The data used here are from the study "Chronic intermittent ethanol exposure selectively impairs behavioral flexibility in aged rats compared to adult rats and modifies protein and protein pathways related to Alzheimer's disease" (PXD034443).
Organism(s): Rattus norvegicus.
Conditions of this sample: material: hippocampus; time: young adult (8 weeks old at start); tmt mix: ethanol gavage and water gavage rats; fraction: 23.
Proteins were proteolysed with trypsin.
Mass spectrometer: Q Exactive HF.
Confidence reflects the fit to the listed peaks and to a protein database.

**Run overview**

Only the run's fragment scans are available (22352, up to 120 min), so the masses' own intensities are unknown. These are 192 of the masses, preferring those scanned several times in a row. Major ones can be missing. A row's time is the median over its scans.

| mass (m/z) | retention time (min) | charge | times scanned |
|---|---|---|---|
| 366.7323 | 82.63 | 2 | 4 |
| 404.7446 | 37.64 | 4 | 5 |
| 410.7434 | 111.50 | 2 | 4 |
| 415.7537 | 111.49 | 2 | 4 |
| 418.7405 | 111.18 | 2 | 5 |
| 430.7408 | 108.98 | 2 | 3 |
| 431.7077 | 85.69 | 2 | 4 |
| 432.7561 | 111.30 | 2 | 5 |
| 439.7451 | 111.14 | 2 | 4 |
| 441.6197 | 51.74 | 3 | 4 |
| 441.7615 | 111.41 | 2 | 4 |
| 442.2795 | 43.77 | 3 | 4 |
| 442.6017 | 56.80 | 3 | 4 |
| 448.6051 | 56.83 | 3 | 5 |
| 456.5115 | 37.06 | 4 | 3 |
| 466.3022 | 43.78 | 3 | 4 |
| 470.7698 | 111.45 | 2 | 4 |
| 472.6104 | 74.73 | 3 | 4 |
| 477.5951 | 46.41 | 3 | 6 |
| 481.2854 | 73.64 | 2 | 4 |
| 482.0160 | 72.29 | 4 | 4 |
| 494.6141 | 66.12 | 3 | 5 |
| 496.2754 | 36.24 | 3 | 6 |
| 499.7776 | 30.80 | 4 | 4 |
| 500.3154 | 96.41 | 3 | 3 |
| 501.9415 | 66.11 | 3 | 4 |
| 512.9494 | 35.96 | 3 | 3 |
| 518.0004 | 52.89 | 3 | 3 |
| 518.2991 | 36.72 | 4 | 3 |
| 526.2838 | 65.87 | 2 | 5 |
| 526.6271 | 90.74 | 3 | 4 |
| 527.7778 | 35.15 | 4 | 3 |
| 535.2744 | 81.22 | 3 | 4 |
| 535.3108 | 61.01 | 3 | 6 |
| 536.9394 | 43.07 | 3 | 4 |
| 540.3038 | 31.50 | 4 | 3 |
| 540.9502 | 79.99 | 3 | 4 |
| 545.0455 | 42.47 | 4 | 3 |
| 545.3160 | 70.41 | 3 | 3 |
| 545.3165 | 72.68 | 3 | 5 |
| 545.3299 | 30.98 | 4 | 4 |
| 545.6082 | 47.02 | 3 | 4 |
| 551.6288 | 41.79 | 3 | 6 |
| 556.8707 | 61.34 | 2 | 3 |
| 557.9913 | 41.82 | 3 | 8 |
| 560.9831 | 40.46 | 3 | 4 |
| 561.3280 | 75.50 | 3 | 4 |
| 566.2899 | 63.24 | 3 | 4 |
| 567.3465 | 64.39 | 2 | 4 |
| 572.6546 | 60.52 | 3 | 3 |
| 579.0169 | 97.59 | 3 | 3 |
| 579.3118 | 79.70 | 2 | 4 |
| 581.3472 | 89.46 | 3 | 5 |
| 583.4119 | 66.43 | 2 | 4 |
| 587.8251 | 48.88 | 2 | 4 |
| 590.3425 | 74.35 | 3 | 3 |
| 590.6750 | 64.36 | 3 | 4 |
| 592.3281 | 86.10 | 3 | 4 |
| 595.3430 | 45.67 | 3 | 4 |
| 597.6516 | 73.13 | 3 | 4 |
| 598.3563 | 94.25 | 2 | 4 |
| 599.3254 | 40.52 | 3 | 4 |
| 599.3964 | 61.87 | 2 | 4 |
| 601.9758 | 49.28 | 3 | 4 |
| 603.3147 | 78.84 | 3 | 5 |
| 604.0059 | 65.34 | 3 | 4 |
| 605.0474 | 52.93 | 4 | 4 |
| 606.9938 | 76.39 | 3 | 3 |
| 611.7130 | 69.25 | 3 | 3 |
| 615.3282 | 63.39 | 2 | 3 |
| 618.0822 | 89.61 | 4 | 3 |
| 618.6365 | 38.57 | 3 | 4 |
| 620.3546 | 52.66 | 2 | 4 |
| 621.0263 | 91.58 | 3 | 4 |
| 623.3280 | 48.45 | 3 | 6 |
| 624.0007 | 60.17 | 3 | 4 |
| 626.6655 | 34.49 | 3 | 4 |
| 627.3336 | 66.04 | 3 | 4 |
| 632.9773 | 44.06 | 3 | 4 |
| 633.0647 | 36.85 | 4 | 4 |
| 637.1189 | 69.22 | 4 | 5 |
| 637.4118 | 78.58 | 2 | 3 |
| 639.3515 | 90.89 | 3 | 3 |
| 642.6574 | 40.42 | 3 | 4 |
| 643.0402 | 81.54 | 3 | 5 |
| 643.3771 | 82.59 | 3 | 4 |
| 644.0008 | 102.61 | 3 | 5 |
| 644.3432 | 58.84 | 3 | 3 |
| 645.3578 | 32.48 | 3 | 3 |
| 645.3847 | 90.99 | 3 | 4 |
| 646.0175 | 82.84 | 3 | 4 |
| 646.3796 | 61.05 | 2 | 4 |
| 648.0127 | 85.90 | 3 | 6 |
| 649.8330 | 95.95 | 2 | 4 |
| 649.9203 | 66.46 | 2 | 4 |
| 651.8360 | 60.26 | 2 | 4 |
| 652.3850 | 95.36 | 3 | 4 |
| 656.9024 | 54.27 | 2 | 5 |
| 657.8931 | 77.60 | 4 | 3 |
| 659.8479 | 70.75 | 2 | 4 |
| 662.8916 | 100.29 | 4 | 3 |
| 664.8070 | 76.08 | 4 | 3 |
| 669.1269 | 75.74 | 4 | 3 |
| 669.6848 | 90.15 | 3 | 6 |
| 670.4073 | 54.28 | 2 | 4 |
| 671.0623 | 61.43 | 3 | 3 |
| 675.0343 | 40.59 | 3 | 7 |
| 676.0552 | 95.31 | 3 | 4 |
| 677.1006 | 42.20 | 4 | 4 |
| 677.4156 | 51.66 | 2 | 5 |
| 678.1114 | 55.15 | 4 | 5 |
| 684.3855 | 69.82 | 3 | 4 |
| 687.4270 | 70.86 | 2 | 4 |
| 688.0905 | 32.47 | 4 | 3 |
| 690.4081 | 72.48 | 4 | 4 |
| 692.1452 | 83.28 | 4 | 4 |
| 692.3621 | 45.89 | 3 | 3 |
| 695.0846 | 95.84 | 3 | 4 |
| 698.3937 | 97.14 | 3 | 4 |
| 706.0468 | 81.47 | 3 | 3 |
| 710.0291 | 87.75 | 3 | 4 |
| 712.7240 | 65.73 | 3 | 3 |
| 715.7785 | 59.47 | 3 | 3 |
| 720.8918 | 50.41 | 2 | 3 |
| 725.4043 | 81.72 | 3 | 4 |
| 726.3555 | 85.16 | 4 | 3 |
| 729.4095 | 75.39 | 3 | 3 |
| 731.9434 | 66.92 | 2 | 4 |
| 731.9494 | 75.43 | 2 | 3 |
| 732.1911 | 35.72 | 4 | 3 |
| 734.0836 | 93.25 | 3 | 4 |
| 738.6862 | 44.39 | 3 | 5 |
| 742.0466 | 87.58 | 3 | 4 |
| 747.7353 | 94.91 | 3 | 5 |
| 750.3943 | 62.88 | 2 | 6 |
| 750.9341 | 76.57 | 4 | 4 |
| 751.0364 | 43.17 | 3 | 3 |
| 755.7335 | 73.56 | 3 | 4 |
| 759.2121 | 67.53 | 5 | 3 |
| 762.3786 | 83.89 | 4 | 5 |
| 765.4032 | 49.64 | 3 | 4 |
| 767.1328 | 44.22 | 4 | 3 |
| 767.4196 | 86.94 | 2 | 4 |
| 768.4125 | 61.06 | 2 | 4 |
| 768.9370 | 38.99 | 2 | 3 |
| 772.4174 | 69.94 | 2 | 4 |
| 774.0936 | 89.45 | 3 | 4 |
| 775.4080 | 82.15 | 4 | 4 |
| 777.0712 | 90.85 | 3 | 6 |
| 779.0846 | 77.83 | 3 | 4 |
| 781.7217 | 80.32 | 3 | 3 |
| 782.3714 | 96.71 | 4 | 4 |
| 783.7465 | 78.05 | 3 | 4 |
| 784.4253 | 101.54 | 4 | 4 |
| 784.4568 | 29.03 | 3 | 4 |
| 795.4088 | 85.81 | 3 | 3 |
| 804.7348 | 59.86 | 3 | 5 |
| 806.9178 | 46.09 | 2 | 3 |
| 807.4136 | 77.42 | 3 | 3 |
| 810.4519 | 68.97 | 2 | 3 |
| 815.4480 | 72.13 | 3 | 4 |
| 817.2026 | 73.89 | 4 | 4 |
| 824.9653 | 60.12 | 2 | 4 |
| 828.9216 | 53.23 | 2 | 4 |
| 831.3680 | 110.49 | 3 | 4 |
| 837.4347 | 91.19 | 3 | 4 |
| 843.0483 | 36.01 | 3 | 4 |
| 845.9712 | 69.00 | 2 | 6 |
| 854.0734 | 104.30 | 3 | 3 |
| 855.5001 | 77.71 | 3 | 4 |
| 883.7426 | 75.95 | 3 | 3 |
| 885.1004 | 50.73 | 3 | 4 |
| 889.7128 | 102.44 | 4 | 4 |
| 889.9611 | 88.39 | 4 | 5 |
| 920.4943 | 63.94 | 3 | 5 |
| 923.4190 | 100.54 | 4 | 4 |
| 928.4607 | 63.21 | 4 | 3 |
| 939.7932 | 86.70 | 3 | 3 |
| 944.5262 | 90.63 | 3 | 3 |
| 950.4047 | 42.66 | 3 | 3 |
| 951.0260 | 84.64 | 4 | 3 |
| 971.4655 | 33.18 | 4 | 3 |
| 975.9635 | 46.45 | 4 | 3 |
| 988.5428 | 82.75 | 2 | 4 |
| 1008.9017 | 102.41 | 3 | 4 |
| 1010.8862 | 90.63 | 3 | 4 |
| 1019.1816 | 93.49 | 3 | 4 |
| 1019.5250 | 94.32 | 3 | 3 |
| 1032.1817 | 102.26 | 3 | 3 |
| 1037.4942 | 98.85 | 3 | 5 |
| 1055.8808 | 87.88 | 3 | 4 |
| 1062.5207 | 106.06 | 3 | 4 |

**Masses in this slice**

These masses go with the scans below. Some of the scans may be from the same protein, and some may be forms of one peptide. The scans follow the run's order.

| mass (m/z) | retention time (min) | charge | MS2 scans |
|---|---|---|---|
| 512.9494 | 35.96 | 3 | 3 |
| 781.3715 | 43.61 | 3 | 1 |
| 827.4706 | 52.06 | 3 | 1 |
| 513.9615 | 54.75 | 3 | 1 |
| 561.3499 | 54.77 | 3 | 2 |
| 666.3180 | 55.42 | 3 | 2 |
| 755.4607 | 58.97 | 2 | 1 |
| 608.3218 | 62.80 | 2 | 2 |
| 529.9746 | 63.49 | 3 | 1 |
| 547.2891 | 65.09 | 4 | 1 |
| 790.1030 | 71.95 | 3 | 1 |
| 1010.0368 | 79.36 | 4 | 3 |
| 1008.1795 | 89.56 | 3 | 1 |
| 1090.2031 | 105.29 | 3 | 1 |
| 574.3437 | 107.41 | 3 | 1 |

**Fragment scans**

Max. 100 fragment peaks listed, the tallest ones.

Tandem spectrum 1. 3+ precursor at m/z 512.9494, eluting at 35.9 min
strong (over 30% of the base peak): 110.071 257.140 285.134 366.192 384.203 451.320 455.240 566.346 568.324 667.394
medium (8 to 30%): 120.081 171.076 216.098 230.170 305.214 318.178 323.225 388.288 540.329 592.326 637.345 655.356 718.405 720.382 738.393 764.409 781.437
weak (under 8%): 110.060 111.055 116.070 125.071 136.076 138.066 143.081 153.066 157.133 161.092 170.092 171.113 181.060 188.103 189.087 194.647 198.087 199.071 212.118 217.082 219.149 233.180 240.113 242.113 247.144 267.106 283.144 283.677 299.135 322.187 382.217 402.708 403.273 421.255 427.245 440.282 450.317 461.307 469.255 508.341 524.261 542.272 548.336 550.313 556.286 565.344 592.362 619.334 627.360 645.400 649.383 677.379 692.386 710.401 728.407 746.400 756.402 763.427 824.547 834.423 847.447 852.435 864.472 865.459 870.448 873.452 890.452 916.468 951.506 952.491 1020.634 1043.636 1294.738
Peak labels: 451.320 -> y1 +K(tmtpro) | 566.346 -> y2 +D | 283.677 -> y2++ | 667.394 -> y3 +T | 781.437 -> y4 +N | 285.134 -> b2 +HF | 384.203 -> b3 +V | 455.240 -> b4 +A | 568.324 -> b5 +L | 655.356 -> b6 +S | 756.402 -> b7 +T | 870.448 -> b8 +N | 548.336 -> y2-H2O | 649.383 -> y3-H2O | 763.427 -> y4-H2O | 764.409 -> y4-NH3 | 382.217 -> y4-H2O++ | 864.472 -> y5-H2O | 865.459 -> y5-NH3 | 951.506 -> y6-H2O | 952.491 -> y6-NH3 | 366.192 -> b3-H2O | 550.313 -> b5-H2O | 637.345 -> b6-H2O | 738.393 -> b7-H2O | 852.435 -> b8-H2O | 257.140 -> a2 | 427.245 -> a4 | 540.329 -> a5 | 627.360 -> a6 | 728.407 -> a7 | 161.092 -> internal-ST-CO | 171.076 -> internal-ST-H2O | 171.113 -> internal-VA | 188.103 -> internal-TN-CO | 189.087 -> internal-ST | 198.087 -> internal-TN-H2O | 199.071 -> internal-TD-H2O | 216.098 -> internal-TN | 217.082 -> internal-TD | 219.149 -> internal-FV-CO | 247.144 -> internal-FV | 318.178 -> internal-FVA | 110.071 -> imm(H) | 120.081 -> imm(F) | 305.214 -> whole tag
Assignment: HFVALSTNTDK(tmtpro) [0.99]
Protein: Glucose-6-phosphate isomerase (Gpi, Q6P6V0)

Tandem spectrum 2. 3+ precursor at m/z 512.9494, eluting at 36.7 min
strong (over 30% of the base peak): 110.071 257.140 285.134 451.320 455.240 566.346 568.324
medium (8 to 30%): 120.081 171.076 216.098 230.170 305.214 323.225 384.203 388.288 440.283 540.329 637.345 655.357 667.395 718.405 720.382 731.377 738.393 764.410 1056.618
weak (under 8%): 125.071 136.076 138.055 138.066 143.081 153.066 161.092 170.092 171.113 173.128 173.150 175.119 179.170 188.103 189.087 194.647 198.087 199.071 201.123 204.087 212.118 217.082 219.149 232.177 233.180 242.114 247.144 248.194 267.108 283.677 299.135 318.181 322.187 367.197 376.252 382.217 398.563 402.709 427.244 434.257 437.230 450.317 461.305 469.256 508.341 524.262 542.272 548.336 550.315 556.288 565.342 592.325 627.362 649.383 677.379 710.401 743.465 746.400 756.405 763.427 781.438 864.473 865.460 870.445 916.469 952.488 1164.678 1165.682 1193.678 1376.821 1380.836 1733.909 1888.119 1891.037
Same precursor as scan 1. Recurring here: scan 1's b6, b7, b8, y1, y2, y2++, y3 and y4.
Peak labels: 451.320 -> y1 +K(tmtpro) | 566.346 -> y2 +D | 283.677 -> y2++ | 667.395 -> y3 +T | 781.438 -> y4 +N | 285.134 -> b2 +HF | 384.203 -> b3 +V | 455.240 -> b4 +A | 568.324 -> b5 +L | 655.357 -> b6 +S | 756.405 -> b7 +T | 870.445 -> b8 +N | 548.336 -> y2-H2O | 649.383 -> y3-H2O | 763.427 -> y4-H2O | 764.410 -> y4-NH3 | 382.217 -> y4-H2O++ | 864.473 -> y5-H2O | 865.460 -> y5-NH3 | 952.488 -> y6-NH3 | 437.230 -> b4-H2O | 550.315 -> b5-H2O | 637.345 -> b6-H2O | 738.393 -> b7-H2O | 257.140 -> a2 | 427.244 -> a4 | 540.329 -> a5 | 627.362 -> a6 | 161.092 -> internal-ST-CO | 171.076 -> internal-ST-H2O | 171.113 -> internal-VA | 173.128 -> internal-LS-CO | 188.103 -> internal-TN-CO | 189.087 -> internal-ST | 198.087 -> internal-TN-H2O | 199.071 -> internal-TD-H2O | 201.123 -> internal-LS | 216.098 -> internal-TN | 217.082 -> internal-TD | 219.149 -> internal-FV-CO | 247.144 -> internal-FV | 318.181 -> internal-FVA | 110.071 -> imm(H) | 120.081 -> imm(F) | 305.214 -> whole tag
Assignment: HFVALSTNTDK(tmtpro) [0.99]
Protein: Glucose-6-phosphate isomerase (Gpi, Q6P6V0)

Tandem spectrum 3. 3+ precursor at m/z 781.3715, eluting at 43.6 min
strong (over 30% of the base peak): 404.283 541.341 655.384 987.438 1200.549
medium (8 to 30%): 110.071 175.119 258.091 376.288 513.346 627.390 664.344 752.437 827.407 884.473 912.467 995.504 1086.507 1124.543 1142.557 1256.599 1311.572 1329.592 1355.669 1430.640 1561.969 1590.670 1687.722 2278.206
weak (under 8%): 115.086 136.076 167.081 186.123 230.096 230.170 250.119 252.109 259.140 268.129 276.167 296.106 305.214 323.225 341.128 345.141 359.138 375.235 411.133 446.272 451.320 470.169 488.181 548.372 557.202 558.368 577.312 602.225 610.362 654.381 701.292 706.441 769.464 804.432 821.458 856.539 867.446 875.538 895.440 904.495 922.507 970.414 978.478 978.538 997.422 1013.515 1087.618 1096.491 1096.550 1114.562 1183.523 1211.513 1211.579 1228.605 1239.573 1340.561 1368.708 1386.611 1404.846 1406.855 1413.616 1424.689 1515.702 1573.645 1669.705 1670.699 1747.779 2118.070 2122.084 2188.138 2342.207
Peak labels: 175.119 -> y1 +R | 276.167 -> y2 +T | 375.235 -> y3 +V | 446.272 -> y4 +A | 577.312 -> y5 +M | 664.344 -> y6 +S | 827.407 -> y7 +Y | 987.438 -> y8 +C(cam) | 1086.507 -> y9 +V | 1200.549 -> y10 +N | 1329.592 -> y11 +E | 1430.640 -> y12 +T | 1590.670 -> y13 +C(cam) | 1687.722 -> y14 +P | 404.283 -> b1 +(tmtpro)-V | 541.341 -> b2 +H | 655.384 -> b3 +N | 752.437 -> b4 +P | 912.467 -> b5 +C(cam) | 1013.515 -> b6 +T | 1142.557 -> b7 +E | 1256.599 -> b8 +N | 1355.669 -> b9 +V | 1515.702 -> b10 +C(cam) | 259.140 -> y2-NH3 | 970.414 -> y8-NH3 | 1183.523 -> y10-NH3 | 1311.572 -> y11-H2O | 1413.616 -> y12-NH3 | 1573.645 -> y13-NH3 | 1669.705 -> y14-H2O | 1670.699 -> y14-NH3 | 895.440 -> b5-NH3 | 995.504 -> b6-H2O | 1124.543 -> b7-H2O | 1239.573 -> b8-NH3 | 1747.779 -> b12-H2O | 376.288 -> a1 | 513.346 -> a2 | 627.390 -> a3 | 884.473 -> a5 | 1114.562 -> a7 | 1228.605 -> a8 | 230.096 -> internal-PC(cam)-CO | 252.109 -> internal-HN | 258.091 -> internal-PC(cam) | 341.128 -> internal-PC(cam)T-H2O | 345.141 -> internal-TEN | 359.138 -> internal-PC(cam)T | 411.133 -> internal-C(cam)YS | 488.181 -> internal-PC(cam)TE | 602.225 -> internal-PC(cam)TEN | 701.292 -> internal-PC(cam)TENV | 110.071 -> imm(H) | 136.076 -> imm(Y) | 305.214 -> whole tag
Assignment: (tmtpro)-VHNPC(cam)TENVC(cam)YSMAVTR [0.99]
Protein: Signal-induced proliferation-associated 1 like 3 (Sipa1l3, F1LYG2)

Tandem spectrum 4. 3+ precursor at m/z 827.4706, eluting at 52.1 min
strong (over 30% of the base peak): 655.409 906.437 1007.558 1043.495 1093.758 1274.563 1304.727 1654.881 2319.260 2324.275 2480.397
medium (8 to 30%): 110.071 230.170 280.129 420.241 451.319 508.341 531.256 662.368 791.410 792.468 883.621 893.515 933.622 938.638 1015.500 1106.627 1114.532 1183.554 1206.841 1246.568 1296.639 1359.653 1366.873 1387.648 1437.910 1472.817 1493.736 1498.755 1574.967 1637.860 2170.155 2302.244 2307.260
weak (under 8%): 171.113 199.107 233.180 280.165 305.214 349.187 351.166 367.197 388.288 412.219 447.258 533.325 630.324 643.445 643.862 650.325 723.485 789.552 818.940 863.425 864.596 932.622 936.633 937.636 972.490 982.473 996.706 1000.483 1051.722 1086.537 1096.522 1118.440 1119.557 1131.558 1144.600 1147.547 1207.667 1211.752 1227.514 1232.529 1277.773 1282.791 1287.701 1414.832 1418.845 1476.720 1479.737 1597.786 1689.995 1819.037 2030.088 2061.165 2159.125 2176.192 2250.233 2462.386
Peak labels: 451.319 -> y1 +K(tmtpro) | 883.621 -> y2 +K(tmtpro) | 996.706 -> y3 +I | 1093.758 -> y4 +P | 1206.841 -> y5 +I | 1366.873 -> y6 +C(cam) | 1437.910 -> y7 +A | 1574.967 -> y8 +H | 1689.995 -> y9 +D | 1819.037 -> y10 +E | 2061.165 -> y12 +LE | 420.241 -> b1 +(tmtpro)-D | 533.325 -> b2 +L | 662.368 -> b3 +E | 791.410 -> b4 +E | 906.437 -> b5 +D | 1043.495 -> b6 +H | 1114.532 -> b7 +A | 1274.563 -> b8 +C(cam) | 1387.648 -> b9 +I | 1597.786 -> b11 +PI | 2030.088 -> b12 +K(tmtpro) | 1096.522 -> b7-H2O | 1015.500 -> a6 | 1086.537 -> a7 | 1246.568 -> a8 | 1359.653 -> a9 | 2480.397 -> precursor | 643.445 -> internal-PIK(tmtpro) | 110.071 -> imm(H) | 305.214 -> whole tag
Assignment: (tmtpro)-DLEEDHAC(cam)IPIK(tmtpro)K(tmtpro) [0.99]
Protein: Elongation factor 2 (Eef2, P05197)

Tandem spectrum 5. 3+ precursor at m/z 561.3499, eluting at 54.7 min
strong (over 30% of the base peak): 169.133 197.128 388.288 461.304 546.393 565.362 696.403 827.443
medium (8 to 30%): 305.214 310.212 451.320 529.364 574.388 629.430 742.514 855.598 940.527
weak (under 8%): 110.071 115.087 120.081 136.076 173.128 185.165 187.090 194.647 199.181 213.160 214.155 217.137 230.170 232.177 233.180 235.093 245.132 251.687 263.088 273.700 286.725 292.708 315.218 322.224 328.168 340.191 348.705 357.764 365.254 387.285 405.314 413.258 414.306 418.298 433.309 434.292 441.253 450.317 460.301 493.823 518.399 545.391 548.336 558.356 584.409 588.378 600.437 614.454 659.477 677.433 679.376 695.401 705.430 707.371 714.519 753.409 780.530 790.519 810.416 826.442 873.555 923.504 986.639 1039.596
Peak labels: 451.320 -> y1 +K(tmtpro) | 565.362 -> y2 +N | 696.403 -> y3 +M | 348.705 -> y3++ | 827.443 -> y4 +M | 940.527 -> y5 +L | 1039.596 -> y6 +V | 546.393 -> b2 +IK(tmtpro) | 273.700 -> b2++ | 322.224 -> b3++ +P | 742.514 -> b4 +V | 855.598 -> b5 +L | 986.639 -> b6 +M | 493.823 -> b6++ | 433.309 -> y1-H2O | 434.292 -> y1-NH3 | 548.336 -> y2-NH3 | 679.376 -> y3-NH3 | 340.191 -> y3-NH3++ | 810.416 -> y4-NH3 | 923.504 -> y5-NH3 | 529.364 -> b2-NH3 | 518.399 -> a2 | 714.519 -> a4 | 169.133 -> internal-PV-CO | 185.165 -> internal-VL-CO | 197.128 -> internal-PV | 213.160 -> internal-VL | 217.137 -> internal-LM-CO | 235.093 -> internal-MM-CO | 245.132 -> internal-LM | 263.088 -> internal-MM | 310.212 -> internal-PVL | 441.253 -> internal-PVLM | 629.430 -> internal-K(tmtpro)PV | 305.214 -> whole tag
Assignment: IK(tmtpro)PVLMMNK(tmtpro) [0.99]
Protein: Elongation factor 2 (Eef2, P05197)

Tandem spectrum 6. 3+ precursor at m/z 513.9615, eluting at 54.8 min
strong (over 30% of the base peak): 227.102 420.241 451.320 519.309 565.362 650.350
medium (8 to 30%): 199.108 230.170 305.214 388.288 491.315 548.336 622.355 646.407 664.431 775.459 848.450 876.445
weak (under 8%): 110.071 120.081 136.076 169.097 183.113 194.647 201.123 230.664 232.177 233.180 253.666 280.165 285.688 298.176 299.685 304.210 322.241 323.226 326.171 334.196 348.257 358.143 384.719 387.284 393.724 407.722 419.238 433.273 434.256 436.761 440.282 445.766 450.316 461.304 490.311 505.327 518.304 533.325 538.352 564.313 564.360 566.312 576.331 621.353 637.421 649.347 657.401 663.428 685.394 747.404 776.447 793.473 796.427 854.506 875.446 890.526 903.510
Peak labels: 451.320 -> y1 +K(tmtpro) | 565.362 -> y2 +N | 664.431 -> y3 +V | 793.473 -> y4 +E | 890.526 -> y5 +P | 445.766 -> y5++ | 420.241 -> b1 +(tmtpro)-D | 519.309 -> b2 +V | 650.350 -> b3 +M | 747.404 -> b4 +P | 876.445 -> b5 +E | 548.336 -> y2-NH3 | 775.459 -> y4-H2O | 776.447 -> y4-NH3 | 436.761 -> y5-H2O++ | 491.315 -> a2 | 622.355 -> a3 | 848.450 -> a5 | 199.108 -> internal-PE-CO | 227.102 -> internal-PE | 326.171 -> internal-PEV | 358.143 -> internal-MPE | 305.214 -> whole tag
Assignment: (tmtpro)-DVMPEVNK(tmtpro) [0.99]
Protein: Glucose-6-phosphate isomerase (Gpi, Q6P6V0)

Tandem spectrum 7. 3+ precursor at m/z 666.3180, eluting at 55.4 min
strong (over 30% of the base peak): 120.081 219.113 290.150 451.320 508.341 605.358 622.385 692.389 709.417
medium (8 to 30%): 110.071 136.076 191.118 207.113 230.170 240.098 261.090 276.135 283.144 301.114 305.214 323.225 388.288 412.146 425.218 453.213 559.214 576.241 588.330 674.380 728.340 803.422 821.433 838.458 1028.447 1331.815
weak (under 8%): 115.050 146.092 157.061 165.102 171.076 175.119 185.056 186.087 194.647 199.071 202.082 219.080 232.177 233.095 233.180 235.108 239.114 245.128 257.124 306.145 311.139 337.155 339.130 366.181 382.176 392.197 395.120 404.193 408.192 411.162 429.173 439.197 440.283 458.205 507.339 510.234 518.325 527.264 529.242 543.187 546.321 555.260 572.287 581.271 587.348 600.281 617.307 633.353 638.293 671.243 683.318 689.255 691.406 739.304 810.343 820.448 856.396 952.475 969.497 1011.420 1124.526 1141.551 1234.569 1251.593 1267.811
Peak labels: 451.320 -> y1 +K(tmtpro) | 508.341 -> y2 +G | 622.385 -> y3 +N | 709.417 -> y4 +S | 838.458 -> y5 +E | 969.497 -> y6 +M | 1141.551 -> y8 +GD | 219.113 -> b2 +FA | 290.150 -> b3 +A | 453.213 -> b4 +Y | 600.281 -> b5 +F | 728.340 -> b6 +Q | 856.396 -> b7 +Q | 1028.447 -> b9 +GD | 605.358 -> y3-NH3 | 691.406 -> y4-H2O | 692.389 -> y4-NH3 | 820.448 -> y5-H2O | 821.433 -> y5-NH3 | 952.475 -> y6-NH3 | 1124.526 -> y8-NH3 | 1251.593 -> y9-H2O | 1011.420 -> b9-NH3 | 191.118 -> a2 | 425.218 -> a4 | 572.287 -> a5 | 186.087 -> internal-QG | 202.082 -> internal-SN | 207.113 -> internal-AY-CO | 233.095 -> internal-ME-CO | 235.108 -> internal-AY | 257.124 -> internal-QQ | 261.090 -> internal-ME | 276.135 -> internal-FQ | 283.144 -> internal-YF-CO | 301.114 -> internal-QGD | 306.145 -> internal-AAY | 311.139 -> internal-YF | 382.176 -> internal-AYF | 404.193 -> internal-FQQ | 429.173 -> internal-QQGD | 439.197 -> internal-YFQ | 510.234 -> internal-AYFQ | 120.081 -> imm(F) | 136.076 -> imm(Y) | 305.214 -> whole tag
Assignment: FAAYFQQGDMESNGK(tmtpro) [0.99]
Protein: Glucose-6-phosphate isomerase (Gpi, Q6P6V0)

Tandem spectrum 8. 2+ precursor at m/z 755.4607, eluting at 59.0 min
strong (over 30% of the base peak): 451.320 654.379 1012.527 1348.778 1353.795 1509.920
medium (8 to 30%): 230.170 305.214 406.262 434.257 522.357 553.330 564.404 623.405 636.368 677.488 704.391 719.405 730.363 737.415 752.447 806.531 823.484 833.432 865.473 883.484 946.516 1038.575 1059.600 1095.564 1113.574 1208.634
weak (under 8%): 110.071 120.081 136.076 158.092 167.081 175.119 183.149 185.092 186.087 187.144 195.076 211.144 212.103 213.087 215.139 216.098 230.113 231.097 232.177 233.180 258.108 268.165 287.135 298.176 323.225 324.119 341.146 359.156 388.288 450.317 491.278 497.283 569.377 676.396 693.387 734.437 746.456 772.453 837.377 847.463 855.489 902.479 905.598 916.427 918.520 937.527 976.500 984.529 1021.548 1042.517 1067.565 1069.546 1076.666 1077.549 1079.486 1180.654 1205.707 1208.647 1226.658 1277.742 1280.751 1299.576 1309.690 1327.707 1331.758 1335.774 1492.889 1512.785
Peak labels: 451.320 -> y1 +K(tmtpro) | 564.404 -> y2 +L | 677.488 -> y3 +L | 806.531 -> y4 +E | 905.598 -> y5 +V | 1076.666 -> y7 +GN | 434.257 -> b1 +(tmtpro)-E | 491.278 -> b2 +G | 704.391 -> b4 +NV | 833.432 -> b5 +E | 946.516 -> b6 +L | 1059.600 -> b7 +L | 406.262 -> a1 | 676.396 -> a4 | 918.520 -> a6 | 746.456 -> precursor-H2O++ | 1509.920 -> precursor | 305.214 -> whole tag
Assignment: (tmtpro)-EGNVELLK(tmtpro) [0.99]
Protein: Mitochondrial ribosomal protein S35 (Mrps35, A0ABK0LF84)
Likely co-fragmented peptide: (tmtpro)-TFTTQETITNAETAK(tmtpro), 3+, precursor 755.41. Ions: 522.357 -> y2 | 553.330 -> b2 | 623.405 -> y3 | 654.379 -> b3 | 752.447 -> y4 | 823.484 -> y5 | 883.484 -> b5 | 937.527 -> y6 | 1012.527 -> b6 | 1038.575 -> y7 | 1113.574 -> b7 | 1226.658 -> b8 | 1327.707 -> b9 | 1512.785 -> b11

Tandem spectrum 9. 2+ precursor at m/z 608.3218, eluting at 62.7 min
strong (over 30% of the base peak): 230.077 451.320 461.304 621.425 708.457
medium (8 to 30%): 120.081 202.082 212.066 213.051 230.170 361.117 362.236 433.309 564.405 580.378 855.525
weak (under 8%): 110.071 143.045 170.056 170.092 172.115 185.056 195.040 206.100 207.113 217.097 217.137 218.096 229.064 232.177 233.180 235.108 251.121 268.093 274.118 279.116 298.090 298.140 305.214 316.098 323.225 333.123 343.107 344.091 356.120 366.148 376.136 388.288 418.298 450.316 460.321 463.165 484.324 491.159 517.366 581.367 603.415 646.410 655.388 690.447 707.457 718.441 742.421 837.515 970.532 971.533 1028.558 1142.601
Peak labels: 451.320 -> y1 +K(tmtpro) | 564.405 -> y2 +L | 621.425 -> y3 +G | 708.457 -> y4 +S | 855.525 -> y5 +F | 230.077 -> b2 +DN | 361.117 -> b3 +M | 433.309 -> y1-H2O | 603.415 -> y3-H2O | 690.447 -> y4-H2O | 837.515 -> y5-H2O | 212.066 -> b2-H2O | 213.051 -> b2-NH3 | 343.107 -> b3-H2O | 344.091 -> b3-NH3 | 491.159 -> b4-NH3 | 202.082 -> a2 | 333.123 -> a3 | 207.113 -> internal-FS-CO | 217.097 -> internal-FS-H2O | 235.108 -> internal-FS | 251.121 -> internal-MF-CO | 279.116 -> internal-MF | 366.148 -> internal-MFS | 120.081 -> imm(F) | 305.214 -> whole tag
Assignment: DNMFSGLK(tmtpro) [0.99]
Protein: Glucose-6-phosphate isomerase (Gpi, Q6P6V0)

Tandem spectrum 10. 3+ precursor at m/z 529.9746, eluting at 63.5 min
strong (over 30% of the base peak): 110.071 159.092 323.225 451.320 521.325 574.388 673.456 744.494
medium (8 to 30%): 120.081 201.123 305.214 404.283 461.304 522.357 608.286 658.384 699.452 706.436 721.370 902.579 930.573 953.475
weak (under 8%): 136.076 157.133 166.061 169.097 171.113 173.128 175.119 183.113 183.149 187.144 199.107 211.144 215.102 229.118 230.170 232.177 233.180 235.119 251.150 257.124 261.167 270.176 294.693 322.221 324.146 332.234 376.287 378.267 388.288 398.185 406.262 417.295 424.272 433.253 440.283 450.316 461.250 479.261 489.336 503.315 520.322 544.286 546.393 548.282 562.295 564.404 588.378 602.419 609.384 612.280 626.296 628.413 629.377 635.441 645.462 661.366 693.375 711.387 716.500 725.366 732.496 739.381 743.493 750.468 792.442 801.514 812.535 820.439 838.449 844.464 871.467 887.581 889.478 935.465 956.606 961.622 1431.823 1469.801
Peak labels: 451.320 -> y1 +K(tmtpro) | 522.357 -> y2 +A | 635.441 -> y3 +L | 750.468 -> y4 +D | 229.118 -> b2 +EV | 479.261 -> b4 +LH | 626.296 -> b5 +M(ox) | 739.381 -> b6 +L | 838.449 -> b7 +V | 953.475 -> b8 +D | 461.250 -> b4-H2O | 562.295 -> b5-CH4SO | 608.286 -> b5-H2O | 721.370 -> b6-H2O | 820.439 -> b7-H2O | 889.478 -> b8-CH4SO | 935.465 -> b8-H2O | 201.123 -> a2 | 711.387 -> a6 | 398.185 -> internal-LHM(ox) | 110.071 -> imm(H) | 305.214 -> whole tag
Assignment: EVLHM(ox)LVDLAK(tmtpro) [0.99]
Protein: Glucose-6-phosphate isomerase (Gpi, Q6P6V0)

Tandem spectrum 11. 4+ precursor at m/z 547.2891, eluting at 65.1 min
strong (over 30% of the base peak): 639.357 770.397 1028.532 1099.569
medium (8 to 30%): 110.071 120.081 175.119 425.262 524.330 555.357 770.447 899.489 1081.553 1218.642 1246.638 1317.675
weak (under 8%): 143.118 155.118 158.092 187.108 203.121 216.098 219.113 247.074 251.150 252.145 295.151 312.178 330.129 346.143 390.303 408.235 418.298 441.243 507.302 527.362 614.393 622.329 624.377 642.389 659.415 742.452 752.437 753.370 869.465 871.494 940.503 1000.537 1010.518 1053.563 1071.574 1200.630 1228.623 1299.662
Peak labels: 175.119 -> y1 +R | 312.178 -> y2 +H | 425.262 -> y3 +L | 524.330 -> y4 +V | 639.357 -> y5 +D | 770.397 -> y6 +M | 869.465 -> y7 +V | 940.503 -> y8 +A | 418.298 -> b1 +(tmtpro)-I | 555.357 -> b2 +H | 642.389 -> b3 +S | 770.447 -> b4 +Q | 899.489 -> b5 +E | 1028.532 -> b6 +E | 1099.569 -> b7 +A | 1246.638 -> b8 +F | 1317.675 -> b9 +A | 158.092 -> y1-NH3 | 295.151 -> y2-NH3 | 408.235 -> y3-NH3 | 507.302 -> y4-NH3 | 622.329 -> y5-NH3 | 753.370 -> y6-NH3 | 624.377 -> b3-H2O | 752.437 -> b4-H2O | 441.243 -> b5-H2O++ | 1010.518 -> b6-H2O | 1081.553 -> b7-H2O | 1228.623 -> b8-H2O | 1299.662 -> b9-H2O | 390.303 -> a1 | 527.362 -> a2 | 614.393 -> a3 | 742.452 -> a4 | 871.494 -> a5 | 1000.537 -> a6 | 1071.574 -> a7 | 1218.642 -> a8 | 216.098 -> internal-SQ | 219.113 -> internal-AF | 247.074 -> internal-MD | 251.150 -> internal-LH | 330.129 -> internal-EEA | 346.143 -> internal-VMD | 110.071 -> imm(H) | 120.081 -> imm(F)
Assignment: (tmtpro)-IHSQEEAFAVMDVLHR [0.99]
Protein: Pyridoxal kinase (Pdxk, O35331)

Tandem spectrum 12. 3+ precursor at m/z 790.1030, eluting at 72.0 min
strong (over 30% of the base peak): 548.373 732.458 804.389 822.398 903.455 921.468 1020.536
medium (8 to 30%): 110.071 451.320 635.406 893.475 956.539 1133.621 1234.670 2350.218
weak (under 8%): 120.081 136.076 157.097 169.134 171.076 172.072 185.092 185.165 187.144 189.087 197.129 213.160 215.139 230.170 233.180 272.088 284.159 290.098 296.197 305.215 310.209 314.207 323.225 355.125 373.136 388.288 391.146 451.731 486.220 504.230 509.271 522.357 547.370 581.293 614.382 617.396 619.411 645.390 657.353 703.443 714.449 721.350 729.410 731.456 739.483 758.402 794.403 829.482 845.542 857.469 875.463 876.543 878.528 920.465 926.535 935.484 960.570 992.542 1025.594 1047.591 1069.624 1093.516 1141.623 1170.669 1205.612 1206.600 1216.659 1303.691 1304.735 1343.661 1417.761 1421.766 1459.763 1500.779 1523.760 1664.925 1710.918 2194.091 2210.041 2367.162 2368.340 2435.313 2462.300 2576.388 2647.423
Peak labels: 451.320 -> y1 +K(tmtpro) | 548.373 -> y2 +P | 635.406 -> y3 +S | 732.458 -> y4 +P | 845.542 -> y5 +L | 960.570 -> y6 +D | 509.271 -> b2 +(tmtpro)-M(ox)G | 721.350 -> b4 +PD | 822.398 -> b5 +T | 921.468 -> b6 +V | 1020.536 -> b7 +V | 1133.621 -> b8 +I | 1234.670 -> b9 +T | 1523.760 -> b12 +SSD | 617.396 -> y3-H2O | 714.449 -> y4-H2O | 657.353 -> b4-CH4SO | 758.402 -> b5-CH4SO | 804.389 -> b5-H2O | 857.469 -> b6-CH4SO | 903.455 -> b6-H2O | 956.539 -> b7-CH4SO | 1069.624 -> b8-CH4SO | 1170.669 -> b9-CH4SO | 1216.659 -> b9-H2O | 1303.691 -> b10-H2O | 1459.763 -> b12-CH4SO | 794.403 -> a5 | 893.475 -> a6 | 992.542 -> a7 | 157.097 -> internal-PS-CO | 171.076 -> internal-TS-H2O | 185.092 -> internal-PS | 185.165 -> internal-VI-CO | 187.144 -> internal-IT-CO | 189.087 -> internal-TS | 197.129 -> internal-IT-H2O | 213.160 -> internal-VI | 215.139 -> internal-IT | 272.088 -> internal-SSD-H2O | 290.098 -> internal-SSD | 296.197 -> internal-VIT-H2O | 314.207 -> internal-VIT | 391.146 -> internal-TSSD | 305.215 -> whole tag
Assignment: (tmtpro)-M(ox)GPDTVVITSSDLPSPK(tmtpro) [0.99]
Protein: Pyridoxal kinase (Pdxk, O35331)

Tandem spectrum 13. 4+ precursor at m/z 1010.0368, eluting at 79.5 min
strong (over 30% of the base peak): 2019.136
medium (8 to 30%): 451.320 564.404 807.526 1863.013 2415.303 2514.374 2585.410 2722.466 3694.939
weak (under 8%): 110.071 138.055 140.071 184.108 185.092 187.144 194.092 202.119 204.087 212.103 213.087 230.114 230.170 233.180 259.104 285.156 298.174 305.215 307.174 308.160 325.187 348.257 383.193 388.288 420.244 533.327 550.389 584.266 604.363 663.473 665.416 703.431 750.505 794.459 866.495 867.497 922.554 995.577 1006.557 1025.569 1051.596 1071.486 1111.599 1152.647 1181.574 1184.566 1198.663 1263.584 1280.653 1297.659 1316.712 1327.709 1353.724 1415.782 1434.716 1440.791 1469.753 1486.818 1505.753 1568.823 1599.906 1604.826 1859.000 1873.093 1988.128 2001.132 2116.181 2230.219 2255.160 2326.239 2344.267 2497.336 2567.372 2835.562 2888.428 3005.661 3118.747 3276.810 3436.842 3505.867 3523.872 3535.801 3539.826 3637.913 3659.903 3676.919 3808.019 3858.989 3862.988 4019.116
Peak labels: no ion series assigned
Assignment: no reliable match

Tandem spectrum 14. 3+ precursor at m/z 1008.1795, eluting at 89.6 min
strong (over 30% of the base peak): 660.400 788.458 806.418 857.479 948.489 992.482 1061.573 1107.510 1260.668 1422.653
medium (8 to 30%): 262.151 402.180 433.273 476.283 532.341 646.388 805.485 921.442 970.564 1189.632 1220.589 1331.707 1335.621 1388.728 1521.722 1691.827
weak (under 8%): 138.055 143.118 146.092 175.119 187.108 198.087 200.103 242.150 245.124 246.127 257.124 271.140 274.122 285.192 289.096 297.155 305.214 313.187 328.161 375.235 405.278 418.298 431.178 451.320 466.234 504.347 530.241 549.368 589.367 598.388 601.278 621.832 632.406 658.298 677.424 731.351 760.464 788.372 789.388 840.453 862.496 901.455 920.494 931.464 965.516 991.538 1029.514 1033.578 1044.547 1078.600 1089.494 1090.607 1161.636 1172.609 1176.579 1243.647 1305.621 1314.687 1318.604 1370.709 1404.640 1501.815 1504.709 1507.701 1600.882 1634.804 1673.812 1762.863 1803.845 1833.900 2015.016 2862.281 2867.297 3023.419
Peak labels: 175.119 -> y1 +R | 262.151 -> y2 +S | 375.235 -> y3 +L | 476.283 -> y4 +T | 589.367 -> y5 +L | 646.388 -> y6 +G | 806.418 -> y7 +C(cam) | 921.442 -> y8 +D | 992.482 -> y9 +A | 1107.510 -> y10 +D | 1220.589 -> y11 +L | 1335.621 -> y12 +D | 1422.653 -> y13 +S | 1521.722 -> y14 +V | 1634.804 -> y15 +L | 1691.827 -> y16 +G | 1762.863 -> y17 +A | 1833.900 -> y18 +A | 433.273 -> b1 +(tmtpro)-Q | 532.341 -> b2 +V | 660.400 -> b3 +Q | 788.458 -> b4 +Q | 948.489 -> b5 +C(cam) | 1061.573 -> b6 +L | 1189.632 -> b7 +Q | 1260.668 -> b8 +A | 1331.707 -> b9 +A | 1388.728 -> b10 +G | 1501.815 -> b11 +L | 1600.882 -> b12 +V | 245.124 -> y2-NH3 | 789.388 -> y7-NH3 | 1089.494 -> y10-H2O | 1318.604 -> y12-NH3 | 1404.640 -> y13-H2O | 1673.812 -> y16-H2O | 1029.514 -> y20-NH3++ | 931.464 -> b5-NH3 | 1044.547 -> b6-NH3 | 1172.609 -> b7-NH3 | 1243.647 -> b8-NH3 | 1314.687 -> b9-NH3 | 1370.709 -> b10-H2O | 405.278 -> a1 | 504.347 -> a2 | 632.406 -> a3 | 760.464 -> a4 | 920.494 -> a5 | 1033.578 -> a6 | 1161.636 -> a7 | 187.108 -> internal-VS | 200.103 -> internal-QA | 242.150 -> internal-LQ | 246.127 -> internal-C(cam)L-CO | 257.124 -> internal-QQ | 271.140 -> internal-QAA | 274.122 -> internal-C(cam)L | 289.096 -> internal-QC(cam) | 313.187 -> internal-LQA | 328.161 -> internal-QAAG | 402.180 -> internal-QC(cam)L | 431.178 -> internal-SDLD | 530.241 -> internal-QQC(cam)L | 305.214 -> whole tag
Assignment: (tmtpro)-QVQQC(cam)LQAAGLVSDLDADC(cam)GLTLSR [0.99]
Protein: Threonine--tRNA ligase, mitochondrial (Tars2, Q68FW7)

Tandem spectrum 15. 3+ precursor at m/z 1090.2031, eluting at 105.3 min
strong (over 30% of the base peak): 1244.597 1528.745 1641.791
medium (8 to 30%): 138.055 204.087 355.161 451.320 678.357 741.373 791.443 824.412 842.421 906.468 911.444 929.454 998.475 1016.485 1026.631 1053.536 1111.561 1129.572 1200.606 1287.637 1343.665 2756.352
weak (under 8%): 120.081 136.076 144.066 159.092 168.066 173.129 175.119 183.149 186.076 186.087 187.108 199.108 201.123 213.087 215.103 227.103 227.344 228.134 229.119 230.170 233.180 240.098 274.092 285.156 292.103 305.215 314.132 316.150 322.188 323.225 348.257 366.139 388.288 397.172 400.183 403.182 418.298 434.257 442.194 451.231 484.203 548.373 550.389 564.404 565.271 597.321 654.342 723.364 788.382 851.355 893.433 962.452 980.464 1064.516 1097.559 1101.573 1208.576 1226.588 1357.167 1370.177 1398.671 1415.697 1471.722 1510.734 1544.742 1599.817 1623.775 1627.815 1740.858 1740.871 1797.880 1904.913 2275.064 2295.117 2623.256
Peak labels: 175.119 -> y1 +R | 322.188 -> y2 +F | 451.231 -> y3 +E | 565.271 -> y4 +N | 678.357 -> y5 +L | 791.443 -> y6 +I | 906.468 -> y7 +D | 1053.536 -> y8 +F | 1200.606 -> y9 +F | 1287.637 -> y10 +S | 1415.697 -> y11 +Q | 1544.742 -> y12 +E | 1641.791 -> y13 +P | 1740.858 -> y14 +V | 1797.880 -> y15 +G | 434.257 -> b1 +(tmtpro)-E | 597.321 -> b2 +Y | 654.342 -> b3 +G | 741.373 -> b4 +S | 842.421 -> b5 +T | 929.454 -> b6 +S | 1016.485 -> b7 +S | 1129.572 -> b8 +I | 1244.597 -> b9 +D | 1343.665 -> b10 +V | 1471.722 -> b11 +Q | 1528.745 -> b12 +G | 1627.815 -> b13 +V | 1398.671 -> y11-NH3 | 1623.775 -> y13-H2O | 723.364 -> b4-H2O | 824.412 -> b5-H2O | 911.444 -> b6-H2O | 998.475 -> b7-H2O | 1111.561 -> b8-H2O | 1226.588 -> b9-H2O | 1510.734 -> b12-H2O | 1101.573 -> a8 | 1599.817 -> a13 | 173.129 -> internal-SI-CO | 186.087 -> internal-QG | 187.108 -> internal-DV-CO | 199.108 -> internal-PE-CO | 201.123 -> internal-SI | 215.103 -> internal-DV | 227.103 -> internal-PE | 228.134 -> internal-VQ | 229.119 -> internal-ID | 285.156 -> internal-VQG | 316.150 -> internal-SID | 355.161 -> internal-PEQ | 400.183 -> internal-DVQG | 403.182 -> internal-SSID | 442.194 -> internal-PEQS | 120.081 -> imm(F) | 136.076 -> imm(Y) | 305.215 -> whole tag
Assignment: (tmtpro)-EYGSTSSIDVQGVPEQSFFDILNEFR [0.99]
Protein: Signal-induced proliferation-associated 1 like 3 (Sipa1l3, F1LYG2)

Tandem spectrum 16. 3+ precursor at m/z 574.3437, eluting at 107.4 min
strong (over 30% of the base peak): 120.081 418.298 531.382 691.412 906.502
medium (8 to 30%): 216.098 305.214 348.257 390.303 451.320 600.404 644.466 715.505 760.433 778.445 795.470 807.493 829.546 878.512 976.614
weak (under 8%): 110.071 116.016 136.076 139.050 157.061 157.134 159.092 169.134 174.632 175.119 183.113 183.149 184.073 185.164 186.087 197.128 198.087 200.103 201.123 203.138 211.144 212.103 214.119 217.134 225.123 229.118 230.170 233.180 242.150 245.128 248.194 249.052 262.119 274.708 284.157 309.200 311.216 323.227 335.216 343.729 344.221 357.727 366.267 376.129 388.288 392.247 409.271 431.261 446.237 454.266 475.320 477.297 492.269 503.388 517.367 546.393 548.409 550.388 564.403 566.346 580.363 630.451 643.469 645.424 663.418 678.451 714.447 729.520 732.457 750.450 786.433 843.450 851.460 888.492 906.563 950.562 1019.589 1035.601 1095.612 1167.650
Peak labels: 203.138 -> y2 +AL | 418.298 -> b1 +(tmtpro)-I | 531.382 -> b2 +L | 644.466 -> b3 +L | 715.505 -> b4 +A | 829.546 -> b5 +N | 976.614 -> b6 +F | 390.303 -> a1 | 503.388 -> a2 | 446.237 -> internal-LANF | 120.081 -> imm(F) | 305.214 -> whole tag
Assignment: (tmtpro)-ILLANFLAQTEAL [0.99]
Protein: Glucose-6-phosphate isomerase (Gpi, Q6P6V0)

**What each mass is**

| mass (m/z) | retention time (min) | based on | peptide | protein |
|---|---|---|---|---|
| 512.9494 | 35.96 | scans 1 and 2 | HFVALSTNTDK(tmtpro) | Gpi |
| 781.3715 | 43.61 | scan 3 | (tmtpro)-VHNPC(cam)TENVC(cam)YSMAVTR | Sipa1l3 |
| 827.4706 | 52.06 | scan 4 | (tmtpro)-DLEEDHAC(cam)IPIK(tmtpro)K(tmtpro) | Eef2 |
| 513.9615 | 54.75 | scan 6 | (tmtpro)-DVMPEVNK(tmtpro) | Gpi |
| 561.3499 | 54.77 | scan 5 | IK(tmtpro)PVLMMNK(tmtpro) | Eef2 |
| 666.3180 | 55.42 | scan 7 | FAAYFQQGDMESNGK(tmtpro) | Gpi |
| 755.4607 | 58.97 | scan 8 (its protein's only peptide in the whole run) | (tmtpro)-EGNVELLK(tmtpro) | Mrps35 (rests on one peptide) |
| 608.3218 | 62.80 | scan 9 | DNMFSGLK(tmtpro) | Gpi |
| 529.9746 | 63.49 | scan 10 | EVLHM(ox)LVDLAK(tmtpro) | Gpi |
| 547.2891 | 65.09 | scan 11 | (tmtpro)-IHSQEEAFAVMDVLHR | Pdxk |
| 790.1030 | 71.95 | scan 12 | (tmtpro)-M(ox)GPDTVVITSSDLPSPK(tmtpro) | Pdxk |
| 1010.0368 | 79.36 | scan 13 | not assigned | - |
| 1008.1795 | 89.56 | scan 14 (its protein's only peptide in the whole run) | (tmtpro)-QVQQC(cam)LQAAGLVSDLDADC(cam)GLTLSR | Tars2 (rests on one peptide) |
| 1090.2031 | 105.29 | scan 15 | (tmtpro)-EYGSTSSIDVQGVPEQSFFDILNEFR | Sipa1l3 |
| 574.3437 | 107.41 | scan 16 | (tmtpro)-ILLANFLAQTEAL | Gpi |

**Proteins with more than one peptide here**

- Scans 1, 2, 6, 7, 9, 10 and 16: 6 peptides of Glucose-6-phosphate isomerase (Gpi, Q6P6V0). These scans cover residues 63-73, 82-89, 117-124, 242-252, 348-362 and 424-436 of its 558 residues.
- Scans 3 and 15: 2 peptides of Signal-induced proliferation-associated 1 like 3 (Sipa1l3, F1LYG2). These scans cover residues 195-220 and 747-763 of its 1776 residues.
- Scans 4 and 5: 2 peptides of Elongation factor 2 (Eef2, P05197). These scans cover residues 151-159 and 560-572 of its 858 residues.
- Scans 11 and 12: 2 peptides of Pyridoxal kinase (Pdxk, O35331). These scans cover residues 162-194 of its 312 residues.